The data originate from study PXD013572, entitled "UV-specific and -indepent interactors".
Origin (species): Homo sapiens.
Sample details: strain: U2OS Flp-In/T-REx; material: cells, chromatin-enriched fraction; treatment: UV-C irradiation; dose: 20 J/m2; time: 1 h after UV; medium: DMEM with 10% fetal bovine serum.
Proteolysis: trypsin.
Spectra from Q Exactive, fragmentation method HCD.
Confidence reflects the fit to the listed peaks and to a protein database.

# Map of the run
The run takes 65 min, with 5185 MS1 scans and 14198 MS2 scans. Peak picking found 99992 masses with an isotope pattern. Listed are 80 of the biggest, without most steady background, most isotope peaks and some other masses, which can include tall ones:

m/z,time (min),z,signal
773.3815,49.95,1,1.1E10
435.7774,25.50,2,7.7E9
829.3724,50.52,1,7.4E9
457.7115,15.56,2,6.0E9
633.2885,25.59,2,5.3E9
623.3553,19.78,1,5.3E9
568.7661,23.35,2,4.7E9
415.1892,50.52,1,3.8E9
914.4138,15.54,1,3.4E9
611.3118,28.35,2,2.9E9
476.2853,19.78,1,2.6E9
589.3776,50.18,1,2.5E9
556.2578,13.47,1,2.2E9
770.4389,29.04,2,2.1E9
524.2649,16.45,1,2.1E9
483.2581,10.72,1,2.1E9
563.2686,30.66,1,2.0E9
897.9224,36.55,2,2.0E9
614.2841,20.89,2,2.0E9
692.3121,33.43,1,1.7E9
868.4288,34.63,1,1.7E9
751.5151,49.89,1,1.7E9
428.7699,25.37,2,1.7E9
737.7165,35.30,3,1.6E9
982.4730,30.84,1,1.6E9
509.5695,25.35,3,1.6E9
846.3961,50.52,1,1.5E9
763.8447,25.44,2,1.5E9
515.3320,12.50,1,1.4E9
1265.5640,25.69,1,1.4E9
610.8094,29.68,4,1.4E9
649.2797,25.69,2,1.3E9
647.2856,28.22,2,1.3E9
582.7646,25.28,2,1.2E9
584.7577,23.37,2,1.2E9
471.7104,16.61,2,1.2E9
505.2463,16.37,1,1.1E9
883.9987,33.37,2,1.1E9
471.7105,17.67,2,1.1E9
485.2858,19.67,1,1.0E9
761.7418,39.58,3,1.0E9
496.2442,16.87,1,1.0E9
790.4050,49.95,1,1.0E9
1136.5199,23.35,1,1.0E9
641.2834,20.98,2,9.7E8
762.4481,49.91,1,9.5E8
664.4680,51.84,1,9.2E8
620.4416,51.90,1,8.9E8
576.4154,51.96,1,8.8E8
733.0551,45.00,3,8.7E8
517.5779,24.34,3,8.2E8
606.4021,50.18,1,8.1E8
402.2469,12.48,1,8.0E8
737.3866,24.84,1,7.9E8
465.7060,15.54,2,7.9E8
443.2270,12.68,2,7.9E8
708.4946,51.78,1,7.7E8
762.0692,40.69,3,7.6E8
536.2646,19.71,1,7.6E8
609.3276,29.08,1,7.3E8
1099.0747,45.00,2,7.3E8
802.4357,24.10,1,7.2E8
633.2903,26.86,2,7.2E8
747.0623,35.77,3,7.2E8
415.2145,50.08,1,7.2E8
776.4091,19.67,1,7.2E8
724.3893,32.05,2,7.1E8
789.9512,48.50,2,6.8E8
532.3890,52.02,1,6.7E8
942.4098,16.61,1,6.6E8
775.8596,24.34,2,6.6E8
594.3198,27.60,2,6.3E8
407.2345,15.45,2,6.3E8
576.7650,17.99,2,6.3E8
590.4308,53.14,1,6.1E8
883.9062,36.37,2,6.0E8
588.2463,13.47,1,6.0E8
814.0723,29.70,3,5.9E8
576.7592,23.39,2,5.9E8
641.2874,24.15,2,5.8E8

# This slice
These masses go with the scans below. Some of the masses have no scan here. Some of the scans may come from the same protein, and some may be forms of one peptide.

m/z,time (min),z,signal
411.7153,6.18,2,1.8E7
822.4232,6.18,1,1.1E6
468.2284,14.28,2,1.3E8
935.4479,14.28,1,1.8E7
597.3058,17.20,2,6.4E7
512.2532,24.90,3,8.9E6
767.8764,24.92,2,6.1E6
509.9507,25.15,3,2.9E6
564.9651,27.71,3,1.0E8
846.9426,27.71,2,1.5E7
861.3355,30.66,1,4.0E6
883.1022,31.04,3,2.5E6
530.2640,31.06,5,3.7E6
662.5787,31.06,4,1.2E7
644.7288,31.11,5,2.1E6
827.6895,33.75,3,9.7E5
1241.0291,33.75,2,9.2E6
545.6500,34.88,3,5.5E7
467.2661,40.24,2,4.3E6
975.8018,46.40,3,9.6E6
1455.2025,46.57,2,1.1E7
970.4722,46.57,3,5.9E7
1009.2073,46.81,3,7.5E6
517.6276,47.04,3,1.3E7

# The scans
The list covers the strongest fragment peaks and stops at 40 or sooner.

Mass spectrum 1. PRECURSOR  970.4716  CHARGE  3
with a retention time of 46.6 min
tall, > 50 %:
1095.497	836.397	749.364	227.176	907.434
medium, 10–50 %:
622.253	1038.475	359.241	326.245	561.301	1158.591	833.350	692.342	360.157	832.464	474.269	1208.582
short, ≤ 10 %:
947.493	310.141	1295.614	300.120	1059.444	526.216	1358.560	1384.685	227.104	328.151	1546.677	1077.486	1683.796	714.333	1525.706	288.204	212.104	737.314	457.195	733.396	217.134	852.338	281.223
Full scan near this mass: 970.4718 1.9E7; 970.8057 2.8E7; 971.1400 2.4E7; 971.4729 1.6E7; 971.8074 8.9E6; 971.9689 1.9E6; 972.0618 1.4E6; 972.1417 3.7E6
Interpreted peaks: 212.10: int. PN, 227.10: int. PE, 227.18: b2, 288.20: y2, 310.14: int. PET-H2O, 326.25: b3, 328.15: int. PET, 359.24: y3, 360.16: int. PFD, 457.20: int. PETE, 474.27: y4, 561.30: y5, 622.25: int. PFDFD, 692.34: y6, 749.36: y7, 832.46: b7, 836.40: y8, 907.43: y9, 947.49: b8, 1038.48: y10, 1077.49: y11-H2O, 1095.50: y11, 1158.59: b10, 1208.58: y12, 1295.61: y13, 1384.69: b12, 1525.71: y15, 1683.80: b15-H2O
Peptide candidates: {"LLVPFDFDPNPETESLGMASGMSDALR": 0.99}

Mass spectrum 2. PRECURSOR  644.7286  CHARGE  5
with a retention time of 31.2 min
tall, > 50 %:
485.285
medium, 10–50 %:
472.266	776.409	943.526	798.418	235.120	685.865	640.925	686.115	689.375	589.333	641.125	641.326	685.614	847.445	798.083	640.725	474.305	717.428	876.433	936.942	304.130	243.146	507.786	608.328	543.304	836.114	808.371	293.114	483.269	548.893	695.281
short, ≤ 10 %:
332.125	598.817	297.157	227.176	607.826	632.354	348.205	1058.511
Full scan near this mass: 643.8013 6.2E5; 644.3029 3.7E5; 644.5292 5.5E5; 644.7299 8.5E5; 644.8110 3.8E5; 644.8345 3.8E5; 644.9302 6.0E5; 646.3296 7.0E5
Interpreted peaks: 332.13: b3-H2O, 348.21: int. PHI, 472.27: y8++, 474.31: y4, 507.79: y9++, 543.30: y10++, 589.33: y5, 598.82: y11-H2O++, 607.83: y11++, 608.33: y11++ isotope, 640.73: precursor-H2O^5, 640.93: precursor-NH3^5, 641.13: precursor-NH3^5 isotope, 641.33: precursor-NH3^5 2nd isotope, 695.28: b6-H2O, 717.43: y6, 798.08: y21+++, 798.42: y21+++ isotope, 808.37: b7-H2O, 936.94: b16-H2O++, 943.53: y8
Peptide candidates: {"EGYEPHIPDHLRPEYGLEAAPEKDTVVR at M+2": 0.90}

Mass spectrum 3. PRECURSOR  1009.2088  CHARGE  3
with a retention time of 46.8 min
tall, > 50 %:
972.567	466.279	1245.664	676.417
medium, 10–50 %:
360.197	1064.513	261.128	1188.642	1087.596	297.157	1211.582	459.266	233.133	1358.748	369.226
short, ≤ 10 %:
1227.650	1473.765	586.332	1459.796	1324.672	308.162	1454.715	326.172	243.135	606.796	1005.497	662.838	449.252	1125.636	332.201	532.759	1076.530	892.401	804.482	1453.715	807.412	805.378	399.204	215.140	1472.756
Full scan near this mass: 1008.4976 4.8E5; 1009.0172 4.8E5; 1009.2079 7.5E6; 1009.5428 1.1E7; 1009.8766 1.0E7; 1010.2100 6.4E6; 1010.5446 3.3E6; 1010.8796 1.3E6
Interpreted peaks: 215.14: int. LT, 233.13: a2, 243.14: int. LE, 261.13: b2, 297.16: int. PAQ, 332.20: a3, 360.20: b3, 369.23: y3, 449.25: y4-NH3, 459.27: b4, 466.28: y4, 676.42: y6, 804.48: y7, 807.41: b7, 972.57: y9, 1064.51: b9, 1087.60: y10, 1188.64: y11, 1211.58: b10, 1227.65: y12-H2O, 1245.66: y12, 1324.67: b11, 1358.75: y13, 1453.72: b12, 1454.72: b12 isotope, 1459.80: y14
Peptide candidates: {"M(+15.99)LVVSNFQEFLELTLGTDPAQPLPPPR": 0.99}

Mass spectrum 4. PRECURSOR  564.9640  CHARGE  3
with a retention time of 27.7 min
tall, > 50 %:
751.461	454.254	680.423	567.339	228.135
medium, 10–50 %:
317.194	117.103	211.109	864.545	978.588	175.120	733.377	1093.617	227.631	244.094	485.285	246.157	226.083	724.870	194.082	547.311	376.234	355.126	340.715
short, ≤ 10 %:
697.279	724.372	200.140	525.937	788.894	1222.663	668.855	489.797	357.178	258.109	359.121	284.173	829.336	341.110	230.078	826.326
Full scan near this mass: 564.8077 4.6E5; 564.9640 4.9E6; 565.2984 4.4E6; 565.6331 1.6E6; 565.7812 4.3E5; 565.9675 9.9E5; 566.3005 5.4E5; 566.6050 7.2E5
Interpreted peaks: 175.12: y1, 200.14: a2, 211.11: b2-NH3, 226.08: int. EN-H2O, 227.63: y4++, 228.14: b2, 230.08: int. DN, 244.09: int. EN, 246.16: y2, 258.11: int. QE, 284.17: y5++, 317.19: y3, 340.72: y6++, 341.11: int. NED-H2O, 357.18: b3, 359.12: int. NED, 376.23: y7++, 454.25: y4, 489.80: y9++, 547.31: y10++, 567.34: y5, 668.86: y12++, 680.42: y6, 697.28: b6-H2O, 724.37: b13++, 724.87: y13-NH3++, 733.38: y13++, 751.46: y7, 788.89: y14-NH3++, 829.34: b7, 864.55: y8, 978.59: y9, 1093.62: y10, 1222.66: y11
Peptide candidates: {"VQENEDNLALIHAAR": 0.99}

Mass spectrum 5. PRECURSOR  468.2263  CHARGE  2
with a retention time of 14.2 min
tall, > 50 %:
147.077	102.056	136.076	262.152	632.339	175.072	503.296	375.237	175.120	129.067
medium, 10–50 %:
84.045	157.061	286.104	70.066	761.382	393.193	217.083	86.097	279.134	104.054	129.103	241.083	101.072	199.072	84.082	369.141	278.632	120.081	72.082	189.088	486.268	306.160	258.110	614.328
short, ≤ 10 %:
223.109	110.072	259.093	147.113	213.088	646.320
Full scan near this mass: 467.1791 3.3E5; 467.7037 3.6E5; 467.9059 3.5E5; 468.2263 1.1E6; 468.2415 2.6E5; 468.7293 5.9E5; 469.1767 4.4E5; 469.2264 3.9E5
Interpreted peaks: 84.05: immonium E-H2O, 86.10: immonium L/I, 101.07: immonium Q, 102.06: immonium E, 147.08: a2, 157.06: b2-H2O, 175.07: b2, 175.12: y1, 189.09: int. SE-CO, 199.07: int. SE-H2O, 217.08: int. SE, 241.08: int. EE-H2O, 258.11: int. EQ, 259.09: int. EE, 262.15: y2, 286.10: b3-H2O, 375.24: y3, 486.27: y4-NH3, 503.30: y4, 614.33: y5-H2O, 632.34: y5, 761.38: y6
Peptide candidates: {"SSEEQLSR": 0.99}

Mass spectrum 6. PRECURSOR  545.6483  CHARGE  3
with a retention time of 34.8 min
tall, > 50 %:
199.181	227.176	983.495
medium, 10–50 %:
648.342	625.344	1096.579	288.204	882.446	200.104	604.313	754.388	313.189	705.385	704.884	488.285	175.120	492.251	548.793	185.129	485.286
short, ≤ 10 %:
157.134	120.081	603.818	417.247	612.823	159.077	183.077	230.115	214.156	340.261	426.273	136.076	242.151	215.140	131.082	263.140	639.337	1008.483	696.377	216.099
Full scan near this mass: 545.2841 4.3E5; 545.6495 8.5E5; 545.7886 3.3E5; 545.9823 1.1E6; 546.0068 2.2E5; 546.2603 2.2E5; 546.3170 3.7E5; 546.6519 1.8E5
Interpreted peaks: 157.13: int. IA-CO, 175.12: y1, 185.13: int. IA, 199.18: a2, 200.10: int. AQ, 214.16: int. QL-CO, 215.14: int. LT, 227.18: b2, 230.12: int. TQ, 242.15: int. QL, 288.20: y2, 313.19: int. IAQ, 340.26: b3, 417.25: y3, 426.27: int. LIAQ, 488.29: y4, 492.25: y8++, 548.79: y9++, 603.82: y10-H2O++, 604.31: y10-NH3++, 612.82: y10++, 625.34: y5, 639.34: y11-H2O++, 648.34: y11++, 696.38: y12-NH3++, 704.88: y12++, 705.39: y12++ isotope, 754.39: y6, 882.45: y7, 983.50: y8, 1096.58: y9
Peptide candidates: {"LLIAQLTQEHAEIR": 0.99}

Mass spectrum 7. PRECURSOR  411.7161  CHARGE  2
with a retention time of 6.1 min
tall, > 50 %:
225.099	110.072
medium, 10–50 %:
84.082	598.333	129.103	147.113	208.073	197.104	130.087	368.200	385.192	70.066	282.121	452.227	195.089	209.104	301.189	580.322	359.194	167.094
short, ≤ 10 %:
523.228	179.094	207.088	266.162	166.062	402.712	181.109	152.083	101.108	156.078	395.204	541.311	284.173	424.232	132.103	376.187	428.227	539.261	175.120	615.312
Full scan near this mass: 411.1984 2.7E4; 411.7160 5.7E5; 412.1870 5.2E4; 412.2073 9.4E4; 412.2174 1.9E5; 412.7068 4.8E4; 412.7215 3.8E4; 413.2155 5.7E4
Interpreted peaks: 84.08: immonium K-NH3, 101.11: immonium K, 110.07: immonium H, 129.10: y1-H2O, 130.09: y1-NH3, 147.11: y1, 167.09: int. HG-CO, 195.09: int. HG, 197.10: a2, 207.09: b2-H2O, 225.10: b2, 266.16: y2-H2O, 282.12: b3, 284.17: y2, 359.19: y7-H2O++, 368.20: y7++, 395.20: b4, 402.71: precursor-H2O++, 424.23: a5, 428.23: y4, 452.23: b5, 539.26: b6, 541.31: y5, 580.32: y6-H2O, 598.33: y6
Peptide candidates: {"SHGLGSHK": 0.99}

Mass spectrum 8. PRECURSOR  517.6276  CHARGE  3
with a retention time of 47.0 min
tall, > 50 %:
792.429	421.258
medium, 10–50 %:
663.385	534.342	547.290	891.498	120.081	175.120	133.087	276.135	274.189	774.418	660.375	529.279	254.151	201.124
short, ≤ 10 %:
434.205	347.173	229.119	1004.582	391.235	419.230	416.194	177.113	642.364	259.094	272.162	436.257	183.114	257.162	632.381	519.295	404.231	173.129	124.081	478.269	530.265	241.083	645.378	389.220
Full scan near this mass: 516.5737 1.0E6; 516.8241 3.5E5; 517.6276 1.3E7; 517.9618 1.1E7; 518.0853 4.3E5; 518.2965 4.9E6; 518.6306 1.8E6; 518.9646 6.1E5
Interpreted peaks: 120.08: immonium F, 173.13: a2, 175.12: y1, 183.11: b2-H2O, 201.12: b2, 229.12: int. VE, 241.08: int. EE-H2O, 254.15: b3-H2O, 257.16: y2-NH3, 259.09: int. EE, 272.16: b3, 274.19: y2, 276.14: int. FQ, 347.17: int. AFQ, 389.22: int. FQI, 391.24: a4, 404.23: y3-NH3, 419.23: b4, 421.26: y3, 434.21: int. SAFQ, 519.30: a5, 529.28: b5-H2O, 530.27: b5-NH3, 534.34: y4, 547.29: b5, 632.38: a6, 642.36: b6-H2O, 645.38: y5-H2O, 660.38: b6, 663.39: y5, 774.42: y6-H2O, 792.43: y6, 891.50: y7, 1004.58: y8
Peptide candidates: {"LSAFQIVEELFVR": 0.99}

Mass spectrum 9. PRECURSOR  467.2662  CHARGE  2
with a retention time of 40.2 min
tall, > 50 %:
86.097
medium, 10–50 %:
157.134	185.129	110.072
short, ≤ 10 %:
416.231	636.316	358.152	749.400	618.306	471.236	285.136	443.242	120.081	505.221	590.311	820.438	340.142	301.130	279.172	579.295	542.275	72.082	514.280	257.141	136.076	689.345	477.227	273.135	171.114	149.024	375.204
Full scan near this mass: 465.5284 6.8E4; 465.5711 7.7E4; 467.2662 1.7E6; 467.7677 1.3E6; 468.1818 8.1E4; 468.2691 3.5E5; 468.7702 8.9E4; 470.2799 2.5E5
Interpreted peaks: 86.10: immonium L/I, 110.07: immonium H, 120.08: immonium F, 136.08: immonium Y, 157.13: a2, 171.11: int. LG, 185.13: b2, 257.14: int. HF-CO, 273.14: int. YH-CO, 279.17: y2, 285.14: int. HF, 301.13: int. YH, 358.15: int. GYH, 375.20: y6++, 416.23: y3, 471.24: int. LGYH, 505.22: int. GYHF, 579.30: y4, 636.32: y5, 749.40: y6, 820.44: y7
Peptide candidates: {"LALGYHFL": 0.99}

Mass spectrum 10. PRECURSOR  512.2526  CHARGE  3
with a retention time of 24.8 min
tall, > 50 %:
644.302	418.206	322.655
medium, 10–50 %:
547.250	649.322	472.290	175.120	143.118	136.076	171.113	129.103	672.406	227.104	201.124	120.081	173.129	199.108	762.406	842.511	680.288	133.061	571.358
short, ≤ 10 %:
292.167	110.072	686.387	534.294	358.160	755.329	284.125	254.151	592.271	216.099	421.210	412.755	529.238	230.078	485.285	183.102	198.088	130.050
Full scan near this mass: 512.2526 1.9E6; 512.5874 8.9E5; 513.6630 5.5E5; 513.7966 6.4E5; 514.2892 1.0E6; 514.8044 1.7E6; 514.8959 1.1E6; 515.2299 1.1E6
Interpreted peaks: 136.08: immonium Y, 175.12: y1, 199.11: int. EP-CO, 227.10: int. EP, 284.13: int. PEG, 292.17: b2, 322.66: y6++, 358.16: int. ELD, 418.21: y4, 421.21: b3, 529.24: y5-H2O, 534.29: b4, 547.25: y5, 644.30: y6, 649.32: b5, 755.33: y7-H2O, 762.41: b6
Peptide candidates: {"YKELDIEPEGGER": 0.99}

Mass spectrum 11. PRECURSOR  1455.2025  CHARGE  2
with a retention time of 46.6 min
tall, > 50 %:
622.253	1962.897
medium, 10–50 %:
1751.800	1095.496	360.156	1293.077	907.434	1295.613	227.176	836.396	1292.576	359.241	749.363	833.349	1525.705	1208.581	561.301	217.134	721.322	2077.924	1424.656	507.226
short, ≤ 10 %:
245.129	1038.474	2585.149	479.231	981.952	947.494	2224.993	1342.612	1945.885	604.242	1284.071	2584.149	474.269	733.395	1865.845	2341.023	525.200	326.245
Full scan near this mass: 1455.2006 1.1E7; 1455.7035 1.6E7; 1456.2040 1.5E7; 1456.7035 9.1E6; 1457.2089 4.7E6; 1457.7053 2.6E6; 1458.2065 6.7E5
The same neutral mass as scan 1, at another charge and at about the same time. Shared peaks include that scan's y7, y8, y9, y10, y11, y12, y13 and y15.
Interpreted peaks: 217.13: int. PF-CO, 227.18: b2, 245.13: int. PF, 326.25: b3, 359.24: y3, 360.16: int. PFD, 474.27: y4, 507.23: int. PFDF, 525.20: int. FDFD, 561.30: y5, 622.25: int. PFDFD, 749.36: y7, 836.40: y8, 907.43: y9, 947.49: b8, 981.95: y19++, 1038.47: y10, 1095.50: y11, 1208.58: y12, 1284.07: y24-NH3++, 1292.58: y24++, 1293.08: y24++ isotope, 1295.61: y13, 1424.66: y14, 1525.71: y15, 1751.80: y17, 1865.85: y18, 1945.89: y19-NH3, 1962.90: y19, 2077.92: y20, 2224.99: y21, 2584.15: y24, 2585.15: y24 isotope
Peptide candidates: {"LLVPFDFDPNPETESLGMASGMSDALR": 0.99}

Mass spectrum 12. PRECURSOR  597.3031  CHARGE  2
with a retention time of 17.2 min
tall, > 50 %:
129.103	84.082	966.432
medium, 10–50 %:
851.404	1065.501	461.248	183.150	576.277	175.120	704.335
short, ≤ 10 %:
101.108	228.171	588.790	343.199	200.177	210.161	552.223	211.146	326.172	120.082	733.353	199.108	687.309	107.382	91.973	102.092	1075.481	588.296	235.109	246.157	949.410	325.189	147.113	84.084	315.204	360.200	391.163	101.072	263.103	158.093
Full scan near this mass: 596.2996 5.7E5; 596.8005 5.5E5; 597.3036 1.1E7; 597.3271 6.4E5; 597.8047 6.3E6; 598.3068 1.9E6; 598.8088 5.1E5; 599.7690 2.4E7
Interpreted peaks: 84.08: immonium K-NH3, 101.07: immonium Q, 101.11: a1, 120.08: immonium F, 158.09: y1-NH3, 175.12: y1, 200.18: a2, 210.16: b2-H2O, 211.15: b2-NH3, 228.17: b2, 235.11: int. DF-CO, 246.16: y2, 263.10: int. DF, 315.20: a3, 325.19: b3-H2O, 326.17: b3-NH3, 343.20: b3, 360.20: y3, 391.16: int. DFQ, 461.25: y4, 576.28: y5, 588.30: precursor-H2O++, 588.79: precursor-NH3++, 687.31: y6-NH3, 704.34: y6, 733.35: b6, 851.40: y7, 949.41: y8-NH3, 966.43: y8, 1065.50: y9
Peptide candidates: {"KVDFQDTNAR": 0.99}

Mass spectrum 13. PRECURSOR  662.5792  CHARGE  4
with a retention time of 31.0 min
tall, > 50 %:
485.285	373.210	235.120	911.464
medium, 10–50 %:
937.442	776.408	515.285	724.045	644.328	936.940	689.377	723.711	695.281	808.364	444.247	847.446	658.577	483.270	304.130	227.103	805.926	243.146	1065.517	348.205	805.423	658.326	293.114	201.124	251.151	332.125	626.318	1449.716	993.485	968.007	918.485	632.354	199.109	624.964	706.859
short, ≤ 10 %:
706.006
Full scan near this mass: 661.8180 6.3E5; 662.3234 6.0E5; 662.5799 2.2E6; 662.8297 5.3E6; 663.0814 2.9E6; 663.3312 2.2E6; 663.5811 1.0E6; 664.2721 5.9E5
Interpreted peaks: 199.11: int. EP-CO, 227.10: int. EP, 235.12: int. PH, 251.15: int. HI, 293.11: int. YE, 332.13: b3-H2O, 348.21: int. PHI, 373.21: y3, 444.25: y4, 515.29: y5, 626.32: y6-H2O, 644.33: y6, 658.33: precursor-NH3++++, 658.58: precursor-NH3++++ isotope, 695.28: b6-H2O, 723.71: y19+++, 724.05: y19+++ isotope, 805.42: y14++, 805.93: y14++ isotope, 808.36: b7-H2O, 911.46: y16++, 936.94: b16-H2O++, 937.44: b16-H2O++ isotope, 968.01: y17++, 993.49: b17-H2O++
Peptide candidates: {"EGYEPHIPDHLRPEYGLEAAPEK": 0.90}

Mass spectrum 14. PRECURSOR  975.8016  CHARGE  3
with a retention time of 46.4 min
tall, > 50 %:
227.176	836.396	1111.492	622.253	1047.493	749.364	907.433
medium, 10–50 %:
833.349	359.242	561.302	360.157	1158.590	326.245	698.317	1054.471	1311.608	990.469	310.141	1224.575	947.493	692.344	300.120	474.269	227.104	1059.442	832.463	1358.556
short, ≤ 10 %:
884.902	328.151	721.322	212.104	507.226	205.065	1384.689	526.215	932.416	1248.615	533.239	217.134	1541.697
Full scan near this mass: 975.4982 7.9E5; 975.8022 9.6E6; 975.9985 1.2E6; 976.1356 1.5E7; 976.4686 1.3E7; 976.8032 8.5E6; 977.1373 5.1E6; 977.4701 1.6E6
Against scan 1, the neutral mass is about 15.99 Da heavier. Recurring here: scan 1's b12, y3, y4, y5, y6, y7, y8 and y9. Shifted by that mass: scan 1's y10 to 1054.47, y11 to 1111.49, y12 to 1224.58, y13 to 1311.61, y15 to 1541.70.
Interpreted peaks: 205.07: int. GM(+15.99), 212.10: int. PN, 227.10: int. PE, 227.18: b2, 310.14: int. PET-H2O, 326.25: b3, 328.15: int. PET, 359.24: y3, 360.16: int. PFD, 474.27: y4, 507.23: int. PFDF, 561.30: y5, 622.25: int. PFDFD, 692.34: y6, 749.36: y7, 832.46: b7, 836.40: y8, 907.43: y9, 932.42: y18-H2O++, 947.49: b8, 990.47: y10-CH4SO, 1047.49: y11-CH4SO, 1054.47: y10, 1111.49: y11, 1158.59: b10, 1224.58: y12, 1311.61: y13, 1384.69: b12, 1541.70: y15
Peptide candidates: {"LLVPFDFDPNPETESLGM(+15.99)ASGMSDALR": 0.99}

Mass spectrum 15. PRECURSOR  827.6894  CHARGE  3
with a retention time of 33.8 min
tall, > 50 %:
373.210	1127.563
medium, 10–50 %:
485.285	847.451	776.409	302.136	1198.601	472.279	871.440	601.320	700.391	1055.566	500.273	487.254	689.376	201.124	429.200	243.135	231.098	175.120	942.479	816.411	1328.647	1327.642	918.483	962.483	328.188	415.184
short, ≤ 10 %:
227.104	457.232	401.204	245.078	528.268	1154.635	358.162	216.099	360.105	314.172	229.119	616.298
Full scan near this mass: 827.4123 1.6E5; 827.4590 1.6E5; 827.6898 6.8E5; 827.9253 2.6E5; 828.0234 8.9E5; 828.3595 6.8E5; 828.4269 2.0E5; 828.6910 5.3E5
Interpreted peaks: 231.10: b2, 302.14: b3, 314.17: int. EAL, 360.11: int. DED, 373.21: y3, 472.28: y4, 601.32: y5, 700.39: y6, 847.45: y7, 962.48: y8
Peptide candidates: {"TEALGDAEEDEDDEDFVEVPEK": 0.90}
Probable co-eluting peptide: VDIEAPDVSLEGPEGK [z=2] - 328.19: b3, 457.23: b4, 487.25: y5, 528.27: b5, 616.30: y6, 816.41: y8, 1127.56: y11, 1198.60: y12, 1327.64: y13

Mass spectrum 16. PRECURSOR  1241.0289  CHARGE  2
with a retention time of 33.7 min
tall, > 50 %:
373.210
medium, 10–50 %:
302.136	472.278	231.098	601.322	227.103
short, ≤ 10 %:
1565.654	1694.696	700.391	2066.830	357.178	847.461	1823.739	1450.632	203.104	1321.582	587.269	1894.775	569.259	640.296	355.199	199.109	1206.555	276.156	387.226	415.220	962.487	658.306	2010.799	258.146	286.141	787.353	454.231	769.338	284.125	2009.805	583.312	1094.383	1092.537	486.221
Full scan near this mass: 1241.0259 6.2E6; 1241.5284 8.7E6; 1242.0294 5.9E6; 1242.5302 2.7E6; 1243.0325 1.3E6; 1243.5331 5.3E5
Same neutral mass as scan 15, in a different charge state and at about the same time. Recurring here: that scan's b2, b3, y3, y4, y5, y6, y7 and y8.
Interpreted peaks: 199.11: int. PE-CO, 203.10: a2, 227.10: int. PE, 231.10: b2, 258.15: y2-H2O, 276.16: y2, 284.13: b3-H2O, 286.14: int. LGD, 302.14: b3, 355.20: y3-H2O, 357.18: int. ALGD, 373.21: y3, 387.23: a4, 415.22: b4, 454.23: b5-H2O, 472.28: y4, 569.26: b6-H2O, 583.31: y5-H2O, 587.27: b6, 601.32: y5, 640.30: b7-H2O, 658.31: b7, 700.39: y6, 769.34: b8-H2O, 787.35: b8, 847.46: y7, 962.49: y8, 1206.56: y10, 1321.58: y11, 1450.63: y12, 1565.65: y13, 1694.70: y14, 1823.74: y15, 1894.78: y16, 2009.81: y17, 2010.80: y17 isotope, 2066.83: y18
Peptide candidates: {"TEALGDAEEDEDDEDFVEVPEK": 0.99}

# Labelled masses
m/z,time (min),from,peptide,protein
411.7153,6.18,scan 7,SHGLGSHK,UVSSA
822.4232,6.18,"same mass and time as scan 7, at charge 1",SHGLGSHK,UVSSA
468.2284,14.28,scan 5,SSEEQLSR,UVSSA
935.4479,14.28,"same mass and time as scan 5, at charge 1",SSEEQLSR,UVSSA
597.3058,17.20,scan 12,KVDFQDTNAR,UVSSA
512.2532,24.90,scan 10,YKELDIEPEGGER,UVSSA
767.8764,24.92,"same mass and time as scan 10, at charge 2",YKELDIEPEGGER,UVSSA
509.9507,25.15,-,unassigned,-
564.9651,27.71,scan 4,VQENEDNLALIHAAR,UVSSA
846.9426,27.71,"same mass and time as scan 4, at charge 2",VQENEDNLALIHAAR,UVSSA
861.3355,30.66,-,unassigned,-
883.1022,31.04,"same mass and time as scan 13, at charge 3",EGYEPHIPDHLRPEYGLEAAPEK,UVSSA
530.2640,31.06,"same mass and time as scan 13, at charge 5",EGYEPHIPDHLRPEYGLEAAPEK,UVSSA
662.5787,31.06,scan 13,EGYEPHIPDHLRPEYGLEAAPEK,UVSSA
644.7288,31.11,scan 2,EGYEPHIPDHLRPEYGLEAAPEKDTVVR at M+2,UVSSA
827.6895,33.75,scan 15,TEALGDAEEDEDDEDFVEVPEK,UVSSA
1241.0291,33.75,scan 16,TEALGDAEEDEDDEDFVEVPEK,UVSSA
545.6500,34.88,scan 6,LLIAQLTQEHAEIR,UVSSA
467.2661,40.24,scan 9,LALGYHFL,UVSSA
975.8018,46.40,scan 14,LLVPFDFDPNPETESLGM(+15.99)ASGMSDALR,UVSSA
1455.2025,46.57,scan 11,LLVPFDFDPNPETESLGMASGMSDALR,UVSSA
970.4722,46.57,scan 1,LLVPFDFDPNPETESLGMASGMSDALR,UVSSA
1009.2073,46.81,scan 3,M(+15.99)LVVSNFQEFLELTLGTDPAQPLPPPR,UVSSA
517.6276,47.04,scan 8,LSAFQIVEELFVR,UVSSA

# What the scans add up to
- Scans 1, 2, 3, 4, 5, 6, 7, 8, 9, 10, 11, 12, 13, 14, 15 and 16: 13 peptides of UV-stimulated scaffold protein A (UVSSA, Q2YD98). These scans cover residues 34-41, 45-71, 77-103, 131-138, 143-152, 202-228, 295-302, 316-330, 378-390 and 393-442 of its 709 residues.